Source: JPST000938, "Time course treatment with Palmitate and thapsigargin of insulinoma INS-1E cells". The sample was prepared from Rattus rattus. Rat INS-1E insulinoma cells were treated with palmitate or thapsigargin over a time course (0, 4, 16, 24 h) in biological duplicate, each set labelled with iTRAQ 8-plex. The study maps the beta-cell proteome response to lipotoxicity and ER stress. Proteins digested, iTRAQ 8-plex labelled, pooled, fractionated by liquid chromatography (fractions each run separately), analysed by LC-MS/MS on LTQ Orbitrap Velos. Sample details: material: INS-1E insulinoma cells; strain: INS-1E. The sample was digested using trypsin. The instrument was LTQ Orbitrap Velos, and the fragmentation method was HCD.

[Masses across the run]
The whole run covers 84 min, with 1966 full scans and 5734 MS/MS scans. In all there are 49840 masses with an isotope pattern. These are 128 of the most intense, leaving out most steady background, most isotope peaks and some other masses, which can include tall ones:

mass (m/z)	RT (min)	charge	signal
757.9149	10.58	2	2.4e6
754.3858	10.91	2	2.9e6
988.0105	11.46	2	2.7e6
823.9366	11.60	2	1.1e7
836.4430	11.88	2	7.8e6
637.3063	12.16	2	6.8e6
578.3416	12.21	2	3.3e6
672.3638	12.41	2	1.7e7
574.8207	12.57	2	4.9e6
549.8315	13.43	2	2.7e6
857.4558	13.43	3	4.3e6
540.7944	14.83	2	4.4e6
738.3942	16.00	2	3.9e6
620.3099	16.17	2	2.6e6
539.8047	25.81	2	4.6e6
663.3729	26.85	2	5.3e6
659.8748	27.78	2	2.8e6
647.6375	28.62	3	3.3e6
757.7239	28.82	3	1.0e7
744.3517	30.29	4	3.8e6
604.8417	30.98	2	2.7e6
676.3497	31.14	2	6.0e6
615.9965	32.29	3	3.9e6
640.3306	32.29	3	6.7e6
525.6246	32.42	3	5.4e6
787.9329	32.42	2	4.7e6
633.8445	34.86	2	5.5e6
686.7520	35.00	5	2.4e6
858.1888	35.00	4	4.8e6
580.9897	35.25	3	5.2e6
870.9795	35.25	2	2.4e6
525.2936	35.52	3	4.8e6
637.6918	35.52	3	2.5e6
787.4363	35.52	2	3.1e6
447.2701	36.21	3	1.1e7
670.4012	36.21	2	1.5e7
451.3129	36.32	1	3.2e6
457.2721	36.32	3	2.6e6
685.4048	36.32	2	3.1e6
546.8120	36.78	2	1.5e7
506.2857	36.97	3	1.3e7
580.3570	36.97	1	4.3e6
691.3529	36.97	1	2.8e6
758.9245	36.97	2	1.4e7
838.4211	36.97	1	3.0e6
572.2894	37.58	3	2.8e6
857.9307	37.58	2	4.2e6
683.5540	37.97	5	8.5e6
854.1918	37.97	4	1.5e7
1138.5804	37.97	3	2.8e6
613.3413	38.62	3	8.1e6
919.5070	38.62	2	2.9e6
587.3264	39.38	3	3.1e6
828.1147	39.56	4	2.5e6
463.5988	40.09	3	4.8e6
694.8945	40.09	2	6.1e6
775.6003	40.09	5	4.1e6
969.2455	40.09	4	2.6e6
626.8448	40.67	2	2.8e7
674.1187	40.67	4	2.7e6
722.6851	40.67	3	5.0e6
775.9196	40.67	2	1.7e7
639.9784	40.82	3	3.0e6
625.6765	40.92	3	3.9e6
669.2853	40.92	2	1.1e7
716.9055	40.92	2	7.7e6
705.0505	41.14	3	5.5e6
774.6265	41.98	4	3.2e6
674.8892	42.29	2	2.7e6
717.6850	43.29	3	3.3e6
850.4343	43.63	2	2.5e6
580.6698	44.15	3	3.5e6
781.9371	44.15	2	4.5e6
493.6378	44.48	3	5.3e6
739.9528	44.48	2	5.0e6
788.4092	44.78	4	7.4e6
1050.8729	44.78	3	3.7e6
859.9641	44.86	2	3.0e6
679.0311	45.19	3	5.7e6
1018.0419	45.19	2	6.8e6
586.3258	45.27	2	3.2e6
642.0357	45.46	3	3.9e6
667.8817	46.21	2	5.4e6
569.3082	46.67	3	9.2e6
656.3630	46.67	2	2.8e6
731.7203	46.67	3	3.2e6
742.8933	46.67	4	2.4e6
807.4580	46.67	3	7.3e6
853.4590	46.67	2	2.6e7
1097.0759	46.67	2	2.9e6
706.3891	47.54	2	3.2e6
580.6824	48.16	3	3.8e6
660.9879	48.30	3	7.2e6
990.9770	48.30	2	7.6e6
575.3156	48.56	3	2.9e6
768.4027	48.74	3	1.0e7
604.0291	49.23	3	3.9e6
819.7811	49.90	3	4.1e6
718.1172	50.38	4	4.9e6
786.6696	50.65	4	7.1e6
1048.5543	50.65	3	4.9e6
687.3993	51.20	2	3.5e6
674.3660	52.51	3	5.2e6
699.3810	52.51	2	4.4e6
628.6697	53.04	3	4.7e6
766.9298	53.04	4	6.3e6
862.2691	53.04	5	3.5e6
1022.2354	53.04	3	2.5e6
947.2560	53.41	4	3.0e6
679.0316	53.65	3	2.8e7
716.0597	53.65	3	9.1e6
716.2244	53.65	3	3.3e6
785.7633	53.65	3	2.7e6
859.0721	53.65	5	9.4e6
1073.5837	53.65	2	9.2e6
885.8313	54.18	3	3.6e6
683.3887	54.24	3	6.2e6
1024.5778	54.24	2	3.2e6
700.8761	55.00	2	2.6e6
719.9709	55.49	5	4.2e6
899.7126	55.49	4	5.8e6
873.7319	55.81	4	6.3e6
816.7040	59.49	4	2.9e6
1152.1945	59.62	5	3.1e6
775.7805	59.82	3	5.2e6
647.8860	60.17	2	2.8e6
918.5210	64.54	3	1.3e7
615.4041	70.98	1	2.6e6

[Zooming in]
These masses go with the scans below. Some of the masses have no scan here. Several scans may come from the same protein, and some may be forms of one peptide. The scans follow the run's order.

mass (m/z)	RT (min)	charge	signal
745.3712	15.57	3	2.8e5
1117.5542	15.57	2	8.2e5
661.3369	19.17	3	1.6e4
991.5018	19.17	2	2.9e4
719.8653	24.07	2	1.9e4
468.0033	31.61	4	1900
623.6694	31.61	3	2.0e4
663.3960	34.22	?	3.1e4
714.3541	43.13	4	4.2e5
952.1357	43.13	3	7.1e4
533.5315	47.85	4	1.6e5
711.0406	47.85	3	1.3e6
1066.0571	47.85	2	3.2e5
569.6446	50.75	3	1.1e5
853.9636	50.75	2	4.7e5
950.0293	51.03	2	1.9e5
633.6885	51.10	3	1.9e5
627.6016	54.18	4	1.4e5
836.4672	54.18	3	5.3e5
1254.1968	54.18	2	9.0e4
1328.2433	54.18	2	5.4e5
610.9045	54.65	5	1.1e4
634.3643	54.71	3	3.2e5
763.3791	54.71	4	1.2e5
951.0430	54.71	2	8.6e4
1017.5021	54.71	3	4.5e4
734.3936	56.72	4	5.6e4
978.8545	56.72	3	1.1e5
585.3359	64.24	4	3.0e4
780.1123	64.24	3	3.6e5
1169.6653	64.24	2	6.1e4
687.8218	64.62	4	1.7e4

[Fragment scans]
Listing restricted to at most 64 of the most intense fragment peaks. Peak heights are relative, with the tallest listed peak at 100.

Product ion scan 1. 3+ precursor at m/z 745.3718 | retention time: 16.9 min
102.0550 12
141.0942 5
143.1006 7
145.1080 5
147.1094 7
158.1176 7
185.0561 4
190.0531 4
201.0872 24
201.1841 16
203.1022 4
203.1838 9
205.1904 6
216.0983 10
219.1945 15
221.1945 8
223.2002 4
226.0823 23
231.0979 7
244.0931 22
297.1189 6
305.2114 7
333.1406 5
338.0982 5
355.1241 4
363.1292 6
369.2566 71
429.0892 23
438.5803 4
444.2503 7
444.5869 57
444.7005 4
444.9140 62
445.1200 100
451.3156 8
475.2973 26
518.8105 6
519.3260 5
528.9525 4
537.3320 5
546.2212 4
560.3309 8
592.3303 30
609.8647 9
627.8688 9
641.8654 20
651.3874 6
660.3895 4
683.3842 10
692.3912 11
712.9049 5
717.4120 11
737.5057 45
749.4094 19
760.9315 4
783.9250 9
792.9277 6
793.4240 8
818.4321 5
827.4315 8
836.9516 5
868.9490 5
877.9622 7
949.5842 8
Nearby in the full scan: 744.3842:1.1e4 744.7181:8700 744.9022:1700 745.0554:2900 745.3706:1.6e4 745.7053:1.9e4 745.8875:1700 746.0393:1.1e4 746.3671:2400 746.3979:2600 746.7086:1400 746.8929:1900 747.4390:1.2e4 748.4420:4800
Best candidate: (itraq8)-K(itraq8)PDSM(ox)VTNSSTENEA (very high, 99%)
Assignments:
b1²⁺ 369.2566
b1 737.5057
b5²⁺ 592.3303
b3²⁺ 475.2973
y2-H2O 201.0872
b6²⁺ 641.8654
b8²⁺ 749.4094
immonium E 102.0550
b7²⁺ 692.3912
b7-H2O²⁺ 683.3842
b9-H2O²⁺ 783.9250
b3 949.5842
b10-H2O²⁺ 827.4315
b9²⁺ 13C 793.4240
cleaved tag 305.2114
b11-H2O²⁺ 877.9622
b9²⁺ 792.9277
b4²⁺ 518.8105
y3 333.1406
int PDSM(ox)V 546.2212

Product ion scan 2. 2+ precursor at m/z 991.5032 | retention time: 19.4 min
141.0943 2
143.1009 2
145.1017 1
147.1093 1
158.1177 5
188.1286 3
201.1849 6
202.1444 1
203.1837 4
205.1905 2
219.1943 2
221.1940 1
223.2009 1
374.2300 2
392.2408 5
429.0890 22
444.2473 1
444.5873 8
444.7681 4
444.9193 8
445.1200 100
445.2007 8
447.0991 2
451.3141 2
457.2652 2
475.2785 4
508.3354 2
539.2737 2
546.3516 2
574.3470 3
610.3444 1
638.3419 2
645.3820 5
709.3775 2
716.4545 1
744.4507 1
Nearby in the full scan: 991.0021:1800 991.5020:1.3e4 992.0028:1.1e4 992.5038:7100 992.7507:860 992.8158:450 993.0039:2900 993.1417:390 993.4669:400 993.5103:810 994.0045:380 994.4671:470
Best candidate: (itraq8)-SM(ox)VAVM(ox)DSDTTGK(itraq8) (high, 90%)
Assignments:
b1 392.2408
b4-CH4SO 645.3820
b2-CH4SO 475.2785
b3-CH4SO 574.3470
b2 539.2737
b4 709.3775
y2 508.3354
y1 451.3141
b3 638.3419
a3 610.3444
b5-CH4SO 744.4507

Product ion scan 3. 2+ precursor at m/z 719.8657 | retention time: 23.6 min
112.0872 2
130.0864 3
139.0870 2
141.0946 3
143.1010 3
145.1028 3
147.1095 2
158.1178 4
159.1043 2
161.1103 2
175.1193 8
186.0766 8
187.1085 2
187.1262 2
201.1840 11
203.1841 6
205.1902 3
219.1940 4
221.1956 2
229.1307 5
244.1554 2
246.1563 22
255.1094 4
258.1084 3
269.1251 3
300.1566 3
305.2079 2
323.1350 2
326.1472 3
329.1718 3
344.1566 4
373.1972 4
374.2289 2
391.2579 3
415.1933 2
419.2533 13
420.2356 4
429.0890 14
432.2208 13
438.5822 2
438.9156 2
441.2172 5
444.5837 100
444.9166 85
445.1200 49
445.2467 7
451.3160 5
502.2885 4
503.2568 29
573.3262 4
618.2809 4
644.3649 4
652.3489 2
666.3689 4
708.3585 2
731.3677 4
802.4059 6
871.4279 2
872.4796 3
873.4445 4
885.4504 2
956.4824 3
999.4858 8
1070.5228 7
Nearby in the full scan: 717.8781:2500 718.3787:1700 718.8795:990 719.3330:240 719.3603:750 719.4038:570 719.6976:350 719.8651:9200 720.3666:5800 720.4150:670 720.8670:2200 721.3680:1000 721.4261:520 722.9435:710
Best candidate: no peptide assigned

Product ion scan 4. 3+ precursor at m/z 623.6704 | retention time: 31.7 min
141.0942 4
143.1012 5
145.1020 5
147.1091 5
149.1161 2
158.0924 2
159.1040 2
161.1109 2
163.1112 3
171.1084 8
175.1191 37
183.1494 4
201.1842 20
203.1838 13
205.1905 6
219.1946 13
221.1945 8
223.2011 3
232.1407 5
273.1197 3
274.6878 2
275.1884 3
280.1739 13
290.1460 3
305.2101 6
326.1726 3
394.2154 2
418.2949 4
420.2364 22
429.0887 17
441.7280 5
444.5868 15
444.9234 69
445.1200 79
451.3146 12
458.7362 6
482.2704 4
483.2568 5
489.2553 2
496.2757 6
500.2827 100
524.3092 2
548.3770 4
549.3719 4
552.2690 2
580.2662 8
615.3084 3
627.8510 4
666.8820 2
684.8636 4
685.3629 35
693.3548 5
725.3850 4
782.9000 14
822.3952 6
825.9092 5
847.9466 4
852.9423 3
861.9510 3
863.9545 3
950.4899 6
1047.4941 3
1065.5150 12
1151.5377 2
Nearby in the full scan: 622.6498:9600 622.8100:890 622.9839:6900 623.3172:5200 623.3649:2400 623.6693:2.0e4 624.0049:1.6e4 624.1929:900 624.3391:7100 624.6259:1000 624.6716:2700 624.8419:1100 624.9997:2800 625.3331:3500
Best candidate: (itraq8)-DC(cam)LEK(itraq8)DPIDR (very high, 99%)
Assignments:
y4 500.2827
y1 175.1191
b6²⁺ 685.3629
b1 420.2364
b2 580.2662
b4 822.3952
cleaved tag 305.2101
b3 693.3548
y4-NH3 483.2568
y9²⁺ 725.3850
y4-H2O 482.2704
b9²⁺ 847.9466
b5²⁺ 627.8510
y5 615.3084
y2-NH3 273.1197
y2 290.1460
int DPI 326.1726
a2 552.2690
y6²⁺ 524.3092
y1-NH3 158.0924

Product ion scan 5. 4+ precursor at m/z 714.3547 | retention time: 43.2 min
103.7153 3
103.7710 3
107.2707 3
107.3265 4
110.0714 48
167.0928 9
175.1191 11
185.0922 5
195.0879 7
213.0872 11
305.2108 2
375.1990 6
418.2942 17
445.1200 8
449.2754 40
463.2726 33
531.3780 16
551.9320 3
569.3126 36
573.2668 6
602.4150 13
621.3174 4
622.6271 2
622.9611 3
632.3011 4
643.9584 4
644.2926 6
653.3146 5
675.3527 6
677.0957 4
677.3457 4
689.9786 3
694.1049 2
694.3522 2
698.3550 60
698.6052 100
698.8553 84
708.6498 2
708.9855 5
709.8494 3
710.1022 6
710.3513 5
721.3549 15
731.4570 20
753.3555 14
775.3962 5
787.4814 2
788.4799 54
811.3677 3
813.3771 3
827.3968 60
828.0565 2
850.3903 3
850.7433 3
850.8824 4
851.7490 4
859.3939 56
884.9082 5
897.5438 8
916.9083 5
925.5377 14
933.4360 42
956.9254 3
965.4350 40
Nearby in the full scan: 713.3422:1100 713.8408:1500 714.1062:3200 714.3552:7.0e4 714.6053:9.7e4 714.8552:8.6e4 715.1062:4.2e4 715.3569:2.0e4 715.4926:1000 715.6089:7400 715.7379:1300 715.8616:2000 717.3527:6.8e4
Best candidate: (itraq8)-LLAEGHPDPDAELQRM(ox)EQEAER (very high, 99%)
Assignments:
prec-CH4SO⁴⁺ 13C 698.6052
prec-CH4SO⁴⁺ 13C2 698.8553
b19³⁺ 827.3968
prec-CH4SO⁴⁺ 698.3550
y14²⁺ 859.3939
b5 788.4799
immonium H 110.0714
y16-CH4SO²⁺ 933.4360
y16²⁺ 965.4350
b8²⁺ 569.3126
b6²⁺ 463.2726
b4 731.4570
b1 418.2942
b2 531.3780
y12-CH4SO²⁺ 721.3549
y12²⁺ 753.3555
b6 925.5377
b3 602.4150
y1 175.1191
int PD 213.0872
int GH-CO 167.0928
a6 897.5438
int GH 195.0879
y3 375.1990
y16³⁺ 13C 644.2926
b10²⁺ 675.3527
prec-NH3⁴⁺ 710.1022
y14³⁺ 573.2668
b12²⁺ 775.3962
y10²⁺ 653.3146
int PD-CO 185.0922
prec-NH3⁴⁺ 13C 710.3513
y15-CH4SO²⁺ 884.9082
y15²⁺ 916.9083
y18³⁺ 13C 708.9855
y10-CH4SO²⁺ 621.3174
y14-NH3²⁺ 850.8824
y16³⁺ 643.9584
y5 632.3011
prec-H2O⁴⁺ 709.8494
y16-NH3²⁺ 956.9254
y14-H2O²⁺ 850.3903
cleaved tag 305.2108
y18³⁺ 708.6498

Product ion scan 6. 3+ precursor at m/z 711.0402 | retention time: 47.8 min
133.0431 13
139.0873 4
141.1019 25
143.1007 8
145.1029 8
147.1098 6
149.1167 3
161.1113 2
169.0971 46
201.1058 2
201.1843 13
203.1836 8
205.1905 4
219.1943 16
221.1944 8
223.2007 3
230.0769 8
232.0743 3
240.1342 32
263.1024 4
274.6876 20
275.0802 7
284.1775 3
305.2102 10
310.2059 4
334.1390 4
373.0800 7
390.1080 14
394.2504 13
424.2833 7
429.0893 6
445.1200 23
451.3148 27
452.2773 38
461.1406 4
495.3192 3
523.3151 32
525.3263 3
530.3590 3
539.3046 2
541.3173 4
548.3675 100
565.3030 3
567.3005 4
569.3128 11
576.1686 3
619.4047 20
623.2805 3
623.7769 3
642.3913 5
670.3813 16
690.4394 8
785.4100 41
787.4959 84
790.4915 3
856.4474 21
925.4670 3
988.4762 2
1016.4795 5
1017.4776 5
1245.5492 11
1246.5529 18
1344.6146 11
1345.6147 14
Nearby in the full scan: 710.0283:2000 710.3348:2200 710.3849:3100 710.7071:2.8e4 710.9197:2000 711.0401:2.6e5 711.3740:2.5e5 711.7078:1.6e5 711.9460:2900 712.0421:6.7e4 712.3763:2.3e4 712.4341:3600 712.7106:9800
Best candidate: (itraq8)-FAFDAC(cam)NDVPAAPK(itraq8) (very high, 99%)
Assignments:
y2 548.3675
y5 787.4959
int PA 169.0971
b4 785.4100
b1 452.2773
int PAA 240.1342
b2 523.3151
y1 451.3148
int PA-CO 141.1019
b5 856.4474
y2²⁺ 274.6876
y3 619.4047
b3 670.3813
int C(cam)ND 390.1080
b9 13C 1345.6147
immonium C(cam) 133.0431
y5²⁺ 394.2504
b9 1344.6146
b8 1245.5492
cleaved tag 305.2102
int ND 230.0769
y4 690.4394
a1 424.2833
int C(cam)N 275.0802
b6 13C 1017.4776
b6 1016.4795
a3 642.3913
int AFD 334.1390
int FD 263.1024
int DAC(cam)N 461.1406
y3²⁺ 310.2059
int AC(cam) 232.0743
a2 495.3192
y2-H2O 530.3590
a6 988.4762

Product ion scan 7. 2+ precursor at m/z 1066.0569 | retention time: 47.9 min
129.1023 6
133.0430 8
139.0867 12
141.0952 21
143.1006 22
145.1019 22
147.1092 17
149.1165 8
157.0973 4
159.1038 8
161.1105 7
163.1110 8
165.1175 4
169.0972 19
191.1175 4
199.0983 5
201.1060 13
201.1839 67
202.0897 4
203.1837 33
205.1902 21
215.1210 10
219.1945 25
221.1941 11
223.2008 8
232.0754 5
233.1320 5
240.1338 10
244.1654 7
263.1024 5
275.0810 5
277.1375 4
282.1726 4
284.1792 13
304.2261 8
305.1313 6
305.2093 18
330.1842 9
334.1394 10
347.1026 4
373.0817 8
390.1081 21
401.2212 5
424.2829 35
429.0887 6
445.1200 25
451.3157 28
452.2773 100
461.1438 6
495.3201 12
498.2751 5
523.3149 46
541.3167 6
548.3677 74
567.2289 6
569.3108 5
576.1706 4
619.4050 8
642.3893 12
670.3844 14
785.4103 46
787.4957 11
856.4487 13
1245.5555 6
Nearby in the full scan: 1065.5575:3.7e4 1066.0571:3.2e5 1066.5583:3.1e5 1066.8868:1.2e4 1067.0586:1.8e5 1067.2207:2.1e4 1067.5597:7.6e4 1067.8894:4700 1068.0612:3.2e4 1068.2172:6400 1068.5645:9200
Same neutral mass as scan 6, at another charge and at about the same time. Recurring here: that scan's b3, b4, b5, b8, y1, y2, y3 and y5.
Best candidate: (itraq8)-FAFDAC(cam)NDVPAAPK(itraq8) (very high, 99%)
Assignments:
b1 452.2773
y2 548.3677
b2 523.3149
b4 785.4103
a1 424.2829
y1 451.3157
int C(cam)ND 390.1081
int PA 169.0972
cleaved tag 305.2093
b3 670.3844
b5 856.4487
a3 642.3893
a2 495.3201
y5 787.4957
int AFD 334.1394
int PAA 240.1338
y3 619.4050
immonium C(cam) 133.0430
b8 1245.5555
int DAC(cam)N 461.1438
int AC(cam) 232.0754
int C(cam)N 275.0810
int FD 263.1024
int DAC(cam) 347.1026

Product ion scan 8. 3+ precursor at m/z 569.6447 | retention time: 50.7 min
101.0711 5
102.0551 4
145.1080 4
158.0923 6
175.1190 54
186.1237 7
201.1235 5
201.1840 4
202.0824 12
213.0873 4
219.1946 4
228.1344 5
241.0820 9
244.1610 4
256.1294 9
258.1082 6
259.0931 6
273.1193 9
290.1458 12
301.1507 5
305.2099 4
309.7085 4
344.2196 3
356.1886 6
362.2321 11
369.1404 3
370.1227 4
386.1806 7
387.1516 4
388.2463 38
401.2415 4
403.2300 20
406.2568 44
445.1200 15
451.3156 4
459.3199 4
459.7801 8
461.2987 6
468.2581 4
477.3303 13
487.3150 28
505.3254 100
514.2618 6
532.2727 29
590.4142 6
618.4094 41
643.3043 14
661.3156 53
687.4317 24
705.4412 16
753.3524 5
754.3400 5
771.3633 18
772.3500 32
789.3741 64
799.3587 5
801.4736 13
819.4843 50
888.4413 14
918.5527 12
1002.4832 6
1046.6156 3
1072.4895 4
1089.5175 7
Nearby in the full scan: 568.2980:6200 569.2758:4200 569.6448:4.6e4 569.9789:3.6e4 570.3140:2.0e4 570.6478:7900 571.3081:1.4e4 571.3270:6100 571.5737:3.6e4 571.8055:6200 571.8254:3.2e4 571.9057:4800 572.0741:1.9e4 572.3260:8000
Best candidate: (itraq8)-TVLSNVQEELDR (very high, 99%)
Assignments:
b2 505.3254
y6 789.3741
y1 175.1190
y5 661.3156
b5 819.4843
b1 406.2568
b3 618.4094
y6-NH3 772.3500
y4 532.2727
b2-H2O 487.3150
b4-H2O 687.4317
y3 403.2300
y6-H2O 771.3633
b4 705.4412
y5-H2O 643.3043
y7 888.4413
b5-H2O 801.4736
a2 477.3303
y2 290.1458
int SN 202.0824
b6 918.5527
int EE-H2O 241.0820
y2-NH3 273.1193
y6-H2O²⁺ 386.1806
y9 1089.5175
y4-H2O 514.2618
int QE 258.1082
y8 1002.4832
a3 590.4142
int EE 259.0931
y1-NH3 158.0923
immonium Q 101.0711
int VQ 228.1344
int SNV 301.1507
int LS 201.1235
y9-NH3 1072.4895
int QEE 387.1516
immonium E 102.0551
cleaved tag 305.2099
b7 1046.6156
int QEE-H2O 369.1404

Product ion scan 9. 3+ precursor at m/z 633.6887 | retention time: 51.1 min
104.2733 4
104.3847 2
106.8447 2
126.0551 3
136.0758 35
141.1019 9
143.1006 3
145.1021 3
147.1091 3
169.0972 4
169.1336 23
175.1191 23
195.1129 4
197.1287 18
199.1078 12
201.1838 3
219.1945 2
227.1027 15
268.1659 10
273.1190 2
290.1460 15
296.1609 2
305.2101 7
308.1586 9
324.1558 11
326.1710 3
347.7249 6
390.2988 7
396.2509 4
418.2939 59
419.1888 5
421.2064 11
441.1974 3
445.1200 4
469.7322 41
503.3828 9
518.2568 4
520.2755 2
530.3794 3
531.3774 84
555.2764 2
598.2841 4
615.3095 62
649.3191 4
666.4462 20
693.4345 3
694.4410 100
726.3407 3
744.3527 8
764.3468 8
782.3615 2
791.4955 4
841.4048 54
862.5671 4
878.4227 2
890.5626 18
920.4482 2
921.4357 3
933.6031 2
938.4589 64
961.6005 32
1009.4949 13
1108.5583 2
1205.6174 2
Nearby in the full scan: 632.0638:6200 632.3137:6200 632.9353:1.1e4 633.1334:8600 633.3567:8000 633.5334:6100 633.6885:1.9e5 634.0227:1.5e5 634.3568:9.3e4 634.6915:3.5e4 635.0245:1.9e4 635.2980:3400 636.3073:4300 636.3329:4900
Best candidate: (itraq8)-LLYPVAPPEPVEDR (very high, 99%)
Assignments:
b3 694.4410
b2 531.3774
y8 938.4589
y5 615.3095
b1 418.2939
y7 841.4048
y8²⁺ 469.7322
immonium Y 136.0758
b6 961.6005
y1 175.1191
int PV-CO 169.1336
a3 666.4462
b5 890.5626
int PV 197.1287
int PE 227.1027
y2 290.1460
y9 1009.4949
int PE-CO 199.1078
int PPE 324.1558
y7²⁺ 421.2064
int PVA 268.1659
a2 503.3828
int AP-CO 141.1019
y5²⁺ 308.1586
y6 744.3527
a1 390.2988
cleaved tag 305.2101
y3 419.1888
y5-NH3 598.2841
b4 791.4955
int PP 195.1129
int AP 169.0972
a5 862.5671
int PPEPVE 649.3191
y4 518.2568
y6-H2O 726.3407
int PVED 441.1974
int EPV 326.1710
y8-NH3 921.4357
y10 1108.5583
y11 1205.6174
int PPEPV 520.2755
y8-H2O 920.4482
a6 933.6031
y2-NH3 273.1190

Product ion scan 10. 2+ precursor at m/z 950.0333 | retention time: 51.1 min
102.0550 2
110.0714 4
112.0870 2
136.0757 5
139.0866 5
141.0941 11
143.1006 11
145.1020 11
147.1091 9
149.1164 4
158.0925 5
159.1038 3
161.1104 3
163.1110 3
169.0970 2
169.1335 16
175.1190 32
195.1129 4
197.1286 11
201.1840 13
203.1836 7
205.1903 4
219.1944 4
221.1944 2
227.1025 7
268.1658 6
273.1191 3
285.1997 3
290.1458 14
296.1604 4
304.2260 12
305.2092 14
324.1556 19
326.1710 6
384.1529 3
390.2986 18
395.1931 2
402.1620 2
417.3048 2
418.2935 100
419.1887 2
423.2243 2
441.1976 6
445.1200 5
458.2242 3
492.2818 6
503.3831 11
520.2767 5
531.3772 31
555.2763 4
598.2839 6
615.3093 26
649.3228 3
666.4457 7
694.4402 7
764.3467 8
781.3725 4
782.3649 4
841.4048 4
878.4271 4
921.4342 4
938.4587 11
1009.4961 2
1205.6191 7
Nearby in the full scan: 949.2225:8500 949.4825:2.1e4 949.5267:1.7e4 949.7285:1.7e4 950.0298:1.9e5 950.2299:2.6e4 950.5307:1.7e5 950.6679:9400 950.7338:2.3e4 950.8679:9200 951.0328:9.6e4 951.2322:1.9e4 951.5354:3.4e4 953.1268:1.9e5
Same neutral mass as scan 9, at another charge and at about the same time. The peaks in common include scan 9's y1, y2, y3, y5, y7, y8, y9 and y11.
Best candidate: (itraq8)-LLYPVAPPEPVEDR (very high, 99%)
Assignments:
b1 418.2935
y1 175.1190
b2 531.3772
y5 615.3093
int PPE 324.1556
a1 390.2986
int PV-CO 169.1335
cleaved tag 305.2092
y2 290.1458
int PV 197.1286
y8 938.4587
a2 503.3831
b3 694.4402
y11 1205.6191
a3 666.4457
int PE 227.1025
int EPV 326.1710
int PVED 441.1976
y5-NH3 598.2839
int PVA 268.1658
y1-NH3 158.0925
immonium Y 136.0757
int PPEPV 520.2767
y8-NH3 921.4342
int PP 195.1129
y7 841.4048
y2-NH3 273.1191
int PPEPVE 649.3228
int APPE 395.1931
immonium R-NH3 112.0870
y9 1009.4961
y3 419.1887
int AP 169.0970
immonium E 102.0550
int PEPV 423.2243
y3-NH3 402.1620

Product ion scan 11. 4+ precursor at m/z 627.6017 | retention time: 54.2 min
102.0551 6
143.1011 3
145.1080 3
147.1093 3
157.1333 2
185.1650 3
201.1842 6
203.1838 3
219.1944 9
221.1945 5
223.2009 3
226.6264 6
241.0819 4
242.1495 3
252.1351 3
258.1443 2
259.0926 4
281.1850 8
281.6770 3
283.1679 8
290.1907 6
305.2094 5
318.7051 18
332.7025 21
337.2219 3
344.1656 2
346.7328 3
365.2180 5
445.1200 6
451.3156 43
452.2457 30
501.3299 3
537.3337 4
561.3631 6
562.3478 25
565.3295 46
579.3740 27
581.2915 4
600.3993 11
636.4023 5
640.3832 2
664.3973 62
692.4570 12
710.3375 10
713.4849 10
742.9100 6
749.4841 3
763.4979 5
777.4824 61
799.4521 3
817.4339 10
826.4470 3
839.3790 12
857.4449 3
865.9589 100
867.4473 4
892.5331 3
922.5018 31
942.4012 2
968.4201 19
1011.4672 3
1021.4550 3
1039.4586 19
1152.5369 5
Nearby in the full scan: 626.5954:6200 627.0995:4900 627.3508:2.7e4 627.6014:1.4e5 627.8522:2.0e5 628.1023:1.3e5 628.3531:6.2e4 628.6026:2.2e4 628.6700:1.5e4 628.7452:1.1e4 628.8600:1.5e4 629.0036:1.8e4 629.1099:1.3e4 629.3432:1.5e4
Best candidate: (itraq8)-M(ox)LVIPPGLSEEEEALQK(itraq8) (very high, 99%)
Assignments:
y13²⁺ 865.9589
b3 664.3973
b4 777.4824
b2 565.3295
y1 451.3156
y14²⁺ 922.5018
b1 452.2457
y2 579.3740
y2-NH3 562.3478
y3 692.4570
b3-CH4SO 600.3993
b4-CH4SO 713.4849
y12²⁺ 817.4339
y2-H2O 561.3631
immonium E 102.0551
y2²⁺ 290.1907
int IPPG 365.2180
a3 636.4023
cleaved tag 305.2094
y4 763.4979
int EE 259.0926
int PPGLSE 581.2915
int EE-H2O 241.0819
a2 537.3337
int PPG 252.1351
a4 749.4841
y13-NH3²⁺ 857.4449
y3²⁺ 346.7328
b2-CH4SO 501.3299
y2-NH3²⁺ 281.6770
int LQ 242.1495
y5 892.5331
int GLS 258.1443

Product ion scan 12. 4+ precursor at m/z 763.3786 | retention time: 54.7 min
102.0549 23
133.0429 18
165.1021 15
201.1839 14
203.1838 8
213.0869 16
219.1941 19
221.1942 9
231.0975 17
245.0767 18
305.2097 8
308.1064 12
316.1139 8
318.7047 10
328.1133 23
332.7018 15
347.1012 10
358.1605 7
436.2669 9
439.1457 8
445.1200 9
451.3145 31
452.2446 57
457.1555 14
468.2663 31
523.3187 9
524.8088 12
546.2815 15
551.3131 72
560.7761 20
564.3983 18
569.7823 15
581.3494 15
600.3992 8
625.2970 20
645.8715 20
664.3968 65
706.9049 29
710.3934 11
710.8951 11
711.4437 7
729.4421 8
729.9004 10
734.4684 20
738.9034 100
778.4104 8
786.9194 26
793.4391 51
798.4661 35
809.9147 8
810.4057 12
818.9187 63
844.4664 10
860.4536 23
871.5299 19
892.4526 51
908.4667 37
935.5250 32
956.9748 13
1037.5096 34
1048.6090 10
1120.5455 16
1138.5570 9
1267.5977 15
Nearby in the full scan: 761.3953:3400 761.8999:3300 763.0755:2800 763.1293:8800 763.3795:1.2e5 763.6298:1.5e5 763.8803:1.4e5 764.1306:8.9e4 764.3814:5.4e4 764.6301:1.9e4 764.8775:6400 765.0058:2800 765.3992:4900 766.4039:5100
Best candidate: (itraq8)-M(ox)VIEDETEFC(cam)GEELLHSM(ox)LK(itraq8) (very high, 99%)
Assignments:
y10²⁺ 738.9034
b2 551.3131
b3 664.3968
y11²⁺ 818.9187
b1 452.2446
b4 793.4391
y12²⁺ 892.4526
b5 908.4667
y4 798.4661
b6 1037.5096
y5 935.5250
y1 451.3145
y5²⁺ 468.2663
y10-CH4SO²⁺ 706.9049
y11-CH4SO²⁺ 786.9194
immonium E 102.0549
y12-CH4SO²⁺ 860.4536
y8²⁺ 645.8715
y4-CH4SO 734.4684
y5-CH4SO 871.5299
immonium C(cam) 133.0429
int ED 245.0767
y2 564.3983
int ET 231.0975
b7-H2O 1120.5455
int ET-H2O 213.0869
b8 1267.5977
y7²⁺ 581.3494
y11³⁺ 546.2815
y13²⁺ 956.9748
y11-NH3²⁺ 810.4057
y6²⁺ 524.8088
int FC(cam) 308.1064
y9²⁺ 13C 710.8951
y9²⁺ 710.3934
int C(cam)GE 347.1012
y6 1048.6090
y10-H2O²⁺ 729.9004
b5-CH4SO 844.4664
b7 1138.5570
a2 523.3187
y5-CH4SO²⁺ 436.2669
b3-CH4SO 600.3992
y11-H2O²⁺ 809.9147
b4-CH4SO 729.4421
int GEE 316.1139
cleaved tag 305.2097
int IED 358.1605

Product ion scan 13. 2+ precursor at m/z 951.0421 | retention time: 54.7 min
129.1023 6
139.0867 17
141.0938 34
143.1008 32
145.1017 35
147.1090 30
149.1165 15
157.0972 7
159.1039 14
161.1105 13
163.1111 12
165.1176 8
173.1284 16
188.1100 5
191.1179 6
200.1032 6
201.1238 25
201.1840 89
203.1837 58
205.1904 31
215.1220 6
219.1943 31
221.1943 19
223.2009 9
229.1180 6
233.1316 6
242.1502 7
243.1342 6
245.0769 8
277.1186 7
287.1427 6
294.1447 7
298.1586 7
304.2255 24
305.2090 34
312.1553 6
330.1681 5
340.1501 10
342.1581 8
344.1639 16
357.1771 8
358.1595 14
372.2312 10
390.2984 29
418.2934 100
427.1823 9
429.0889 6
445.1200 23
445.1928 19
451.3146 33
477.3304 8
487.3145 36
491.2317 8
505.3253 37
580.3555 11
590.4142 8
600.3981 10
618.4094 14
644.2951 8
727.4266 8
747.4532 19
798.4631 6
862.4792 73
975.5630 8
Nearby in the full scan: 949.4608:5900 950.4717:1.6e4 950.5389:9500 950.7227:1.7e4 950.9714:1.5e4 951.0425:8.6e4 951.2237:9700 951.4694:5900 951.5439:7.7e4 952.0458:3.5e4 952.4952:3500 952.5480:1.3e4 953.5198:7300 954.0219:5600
Best candidate: (itraq8)-ISLEDIQAFEK(itraq8) (very high, 99%)
Assignments:
b1 418.2934
b5 862.4792
b2 505.3253
b2-H2O 487.3145
cleaved tag 305.2090
y1 451.3146
a1 390.2984
b4 747.4532
int SLED 445.1928
b3 618.4094
int LED 358.1595
y2 580.3555
b3-H2O 600.3981
int LED-H2O 340.1501
int DIQ 357.1771
a3 590.4142
b6 975.5630
y3 727.4266
a2 477.3304
int SLE-H2O 312.1553
y4 798.4631
int SLE 330.1681

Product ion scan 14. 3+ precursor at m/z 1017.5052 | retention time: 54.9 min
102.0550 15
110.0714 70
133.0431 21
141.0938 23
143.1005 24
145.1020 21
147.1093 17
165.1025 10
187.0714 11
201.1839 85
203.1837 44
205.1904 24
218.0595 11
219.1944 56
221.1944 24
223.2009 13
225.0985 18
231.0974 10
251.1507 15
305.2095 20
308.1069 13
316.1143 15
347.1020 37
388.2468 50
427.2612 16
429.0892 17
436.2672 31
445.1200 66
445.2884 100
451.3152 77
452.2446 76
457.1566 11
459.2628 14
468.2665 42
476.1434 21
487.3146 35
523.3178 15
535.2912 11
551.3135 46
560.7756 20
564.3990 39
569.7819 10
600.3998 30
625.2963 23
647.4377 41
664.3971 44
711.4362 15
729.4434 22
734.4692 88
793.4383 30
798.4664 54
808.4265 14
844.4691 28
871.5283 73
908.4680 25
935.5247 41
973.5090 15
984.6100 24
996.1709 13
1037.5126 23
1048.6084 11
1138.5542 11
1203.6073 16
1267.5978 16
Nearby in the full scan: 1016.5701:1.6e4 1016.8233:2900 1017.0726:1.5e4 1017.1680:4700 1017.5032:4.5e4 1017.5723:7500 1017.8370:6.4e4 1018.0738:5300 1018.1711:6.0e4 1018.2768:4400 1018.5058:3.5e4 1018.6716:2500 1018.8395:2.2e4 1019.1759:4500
Same neutral mass as scan 12, at another charge and at about the same time. Recurring here: that scan's b7, b8, y1, y2, y4, y5, y5²⁺ and y6.
Best candidate: (itraq8)-M(ox)VIEDETEFC(cam)GEELLHSM(ox)LK(itraq8) (very high, 99%)
Assignments:
y4-CH4SO 734.4692
y1 451.3152
b1 452.2446
y5-CH4SO 871.5283
immonium H 110.0714
y4 798.4664
b2 551.3135
b3 664.3971
y5²⁺ 468.2665
y3-CH4SO 647.4377
y5 935.5247
y2 564.3990
int C(cam)GE 347.1020
b2-CH4SO 487.3146
y5-CH4SO²⁺ 436.2672
b4 793.4383
b3-CH4SO 600.3998
b5-CH4SO 844.4691
b5 908.4680
y6-CH4SO 984.6100
b6 1037.5126
b4-CH4SO 729.4434
int C(cam)GEE 476.1434
immonium C(cam) 133.0431
cleaved tag 305.2095
b8-CH4SO 1203.6073
b8 1267.5978
y3 711.4362
a2 523.3178
int GEE 316.1143
b6-CH4SO 973.5090
immonium E 102.0550
y5-H2O²⁺ 459.2628
prec-CH4SO³⁺ 996.1709
b7 1138.5542
y6 1048.6084

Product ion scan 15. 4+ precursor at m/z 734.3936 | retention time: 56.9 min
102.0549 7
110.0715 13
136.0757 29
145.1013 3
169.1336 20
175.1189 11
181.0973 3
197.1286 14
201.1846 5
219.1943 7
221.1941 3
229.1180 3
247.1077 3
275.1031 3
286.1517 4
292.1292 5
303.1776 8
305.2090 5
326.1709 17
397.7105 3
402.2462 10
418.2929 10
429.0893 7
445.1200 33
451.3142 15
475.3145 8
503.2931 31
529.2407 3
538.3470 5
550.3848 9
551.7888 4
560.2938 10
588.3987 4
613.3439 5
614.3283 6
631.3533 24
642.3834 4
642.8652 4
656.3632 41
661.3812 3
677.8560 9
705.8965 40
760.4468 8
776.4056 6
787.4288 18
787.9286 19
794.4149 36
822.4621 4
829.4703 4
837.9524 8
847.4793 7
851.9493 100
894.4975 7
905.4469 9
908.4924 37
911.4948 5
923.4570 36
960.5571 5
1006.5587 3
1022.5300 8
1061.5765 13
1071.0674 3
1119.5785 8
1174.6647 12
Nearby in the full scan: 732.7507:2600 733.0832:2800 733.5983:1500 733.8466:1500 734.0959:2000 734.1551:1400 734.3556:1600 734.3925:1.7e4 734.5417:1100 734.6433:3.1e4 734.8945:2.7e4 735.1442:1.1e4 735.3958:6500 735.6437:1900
Best candidate: (itraq8)-LGLGDSVDLHVYEIPVEYQTVQR (very high, 99%)
Assignments:
b13²⁺ 851.9493
b10²⁺ 656.3632
b11²⁺ 705.8965
b14²⁺ 908.4924
y6 794.4149
y7 923.4570
y4 503.2931
immonium Y 136.0757
y5 631.3533
int PV-CO 169.1336
b12²⁺ 13C 787.9286
b12²⁺ 787.4288
int PVE 326.1709
int PV 197.1286
b8 1061.5765
immonium H 110.0715
b9 1174.6647
y1 175.1189
y3 402.2462
y9²⁺ 560.2938
b1 418.2929
y7-H2O 905.4469
y9 1119.5785
b5 760.4468
b2 475.3145
y2 303.1776
y8 1022.5300
b6 847.4793
immonium E 102.0549
y5-NH3 614.3283
y6-H2O 776.4056
int YQ 292.1292
cleaved tag 305.2090
y5-H2O 613.3439
b3 588.3987
b6-H2O 829.4703
y2-NH3 286.1517
b17²⁺ 1071.0674
b16²⁺ 1006.5587
y6²⁺ 397.7105
int HVYE 529.2407
int DL 229.1180

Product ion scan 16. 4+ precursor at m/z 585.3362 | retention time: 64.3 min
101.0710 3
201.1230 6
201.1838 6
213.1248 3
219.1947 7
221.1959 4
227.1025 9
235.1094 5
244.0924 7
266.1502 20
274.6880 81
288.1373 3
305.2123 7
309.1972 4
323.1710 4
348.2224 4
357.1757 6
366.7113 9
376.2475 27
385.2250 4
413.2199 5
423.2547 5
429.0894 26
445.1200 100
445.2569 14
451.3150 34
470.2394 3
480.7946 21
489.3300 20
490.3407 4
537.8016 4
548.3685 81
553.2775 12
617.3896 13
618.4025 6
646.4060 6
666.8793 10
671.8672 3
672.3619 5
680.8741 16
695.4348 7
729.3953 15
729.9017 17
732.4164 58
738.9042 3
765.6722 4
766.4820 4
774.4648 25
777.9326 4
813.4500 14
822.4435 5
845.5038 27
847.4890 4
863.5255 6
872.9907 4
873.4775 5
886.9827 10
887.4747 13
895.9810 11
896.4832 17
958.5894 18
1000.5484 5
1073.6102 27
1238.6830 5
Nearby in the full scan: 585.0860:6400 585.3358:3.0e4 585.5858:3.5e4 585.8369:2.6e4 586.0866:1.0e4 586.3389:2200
Best candidate: (itraq8)-ALQDILDFTGPPAFPK(itraq8) (very high, 99%)
Assignments:
y2 548.3685
y2²⁺ 274.6880
b4 732.4164
y1 451.3150
b1 376.2475
b5 845.5038
b7 1073.6102
y6²⁺ 480.7946
b2 489.3300
int PPA 266.1502
b6 958.5894
b3 617.3896
y3 695.4348
int QD 244.0924
cleaved tag 305.2123
y5 863.5255
int LQD 357.1757
b3 13C 618.4025
int PPAF 413.2199
y4 766.4820
b2 13C 490.3407
int GPPA 323.1710
y3²⁺ 348.2224
immonium Q 101.0710
y11-NH3²⁺ 738.9042

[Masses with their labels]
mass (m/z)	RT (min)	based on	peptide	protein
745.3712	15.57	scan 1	(itraq8)-K(itraq8)PDSM(ox)VTNSSTENEA	Dync1li2
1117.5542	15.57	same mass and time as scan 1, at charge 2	(itraq8)-K(itraq8)PDSM(ox)VTNSSTENEA	Dync1li2
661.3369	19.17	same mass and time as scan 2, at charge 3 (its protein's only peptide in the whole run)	(itraq8)-SM(ox)VAVM(ox)DSDTTGK(itraq8)	Capns1 (rests on one peptide)
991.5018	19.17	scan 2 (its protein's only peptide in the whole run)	(itraq8)-SM(ox)VAVM(ox)DSDTTGK(itraq8)	Capns1 (rests on one peptide)
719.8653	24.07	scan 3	unlabelled	-
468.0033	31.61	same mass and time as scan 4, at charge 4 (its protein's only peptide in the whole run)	(itraq8)-DC(cam)LEK(itraq8)DPIDR	Rapgef2 (rests on one peptide)
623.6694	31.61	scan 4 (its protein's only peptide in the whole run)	(itraq8)-DC(cam)LEK(itraq8)DPIDR	Rapgef2 (rests on one peptide)
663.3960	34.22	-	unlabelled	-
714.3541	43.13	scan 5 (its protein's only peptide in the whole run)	(itraq8)-LLAEGHPDPDAELQRM(ox)EQEAER	Rbm25 (rests on one peptide)
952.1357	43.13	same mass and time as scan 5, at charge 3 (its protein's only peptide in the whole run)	(itraq8)-LLAEGHPDPDAELQRM(ox)EQEAER	Rbm25 (rests on one peptide)
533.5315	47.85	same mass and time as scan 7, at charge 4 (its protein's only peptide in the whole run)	(itraq8)-FAFDAC(cam)NDVPAAPK(itraq8)	Safb (rests on one peptide)
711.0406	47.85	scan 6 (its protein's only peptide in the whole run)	(itraq8)-FAFDAC(cam)NDVPAAPK(itraq8)	Safb (rests on one peptide)
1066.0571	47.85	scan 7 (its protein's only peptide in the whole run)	(itraq8)-FAFDAC(cam)NDVPAAPK(itraq8)	Safb (rests on one peptide)
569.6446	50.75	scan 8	(itraq8)-TVLSNVQEELDR	Dync1li2
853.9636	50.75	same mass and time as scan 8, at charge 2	(itraq8)-TVLSNVQEELDR	Dync1li2
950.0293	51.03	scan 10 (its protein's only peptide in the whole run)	(itraq8)-LLYPVAPPEPVEDR	Rasa1 (rests on one peptide)
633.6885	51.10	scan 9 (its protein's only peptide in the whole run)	(itraq8)-LLYPVAPPEPVEDR	Rasa1 (rests on one peptide)
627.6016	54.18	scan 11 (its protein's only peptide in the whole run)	(itraq8)-M(ox)LVIPPGLSEEEEALQK(itraq8)	Nelfe (rests on one peptide)
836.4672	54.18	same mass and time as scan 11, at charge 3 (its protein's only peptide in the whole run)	(itraq8)-M(ox)LVIPPGLSEEEEALQK(itraq8)	Nelfe (rests on one peptide)
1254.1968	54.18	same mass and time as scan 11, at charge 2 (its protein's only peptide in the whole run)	(itraq8)-M(ox)LVIPPGLSEEEEALQK(itraq8)	Nelfe (rests on one peptide)
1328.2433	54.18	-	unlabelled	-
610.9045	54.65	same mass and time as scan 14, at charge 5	(itraq8)-M(ox)VIEDETEFC(cam)GEELLHSM(ox)LK(itraq8)	Cmtr1
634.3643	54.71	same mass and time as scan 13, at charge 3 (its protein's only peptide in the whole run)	(itraq8)-ISLEDIQAFEK(itraq8)	Dnajc9 (rests on one peptide)
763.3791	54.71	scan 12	(itraq8)-M(ox)VIEDETEFC(cam)GEELLHSM(ox)LK(itraq8)	Cmtr1
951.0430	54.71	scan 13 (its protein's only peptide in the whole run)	(itraq8)-ISLEDIQAFEK(itraq8)	Dnajc9 (rests on one peptide)
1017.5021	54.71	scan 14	(itraq8)-M(ox)VIEDETEFC(cam)GEELLHSM(ox)LK(itraq8)	Cmtr1
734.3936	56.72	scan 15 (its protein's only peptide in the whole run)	(itraq8)-LGLGDSVDLHVYEIPVEYQTVQR	Pgpep1 (rests on one peptide)
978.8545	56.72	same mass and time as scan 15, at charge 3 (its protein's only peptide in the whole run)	(itraq8)-LGLGDSVDLHVYEIPVEYQTVQR	Pgpep1 (rests on one peptide)
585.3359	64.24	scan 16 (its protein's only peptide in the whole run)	(itraq8)-ALQDILDFTGPPAFPK(itraq8)	Map7d2 (rests on one peptide)
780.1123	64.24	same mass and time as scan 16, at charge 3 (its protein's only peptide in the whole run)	(itraq8)-ALQDILDFTGPPAFPK(itraq8)	Map7d2 (rests on one peptide)
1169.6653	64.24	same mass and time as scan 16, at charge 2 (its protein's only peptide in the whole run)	(itraq8)-ALQDILDFTGPPAFPK(itraq8)	Map7d2 (rests on one peptide)
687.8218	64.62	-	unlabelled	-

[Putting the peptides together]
- Scans 1 and 8: 2 peptides of Cytoplasmic dynein 1 light intermediate chain 2 (Dync1li2, Q62698, Rattus norvegicus). These scans cover residues 468-479 and 483-497 of its 497 residues.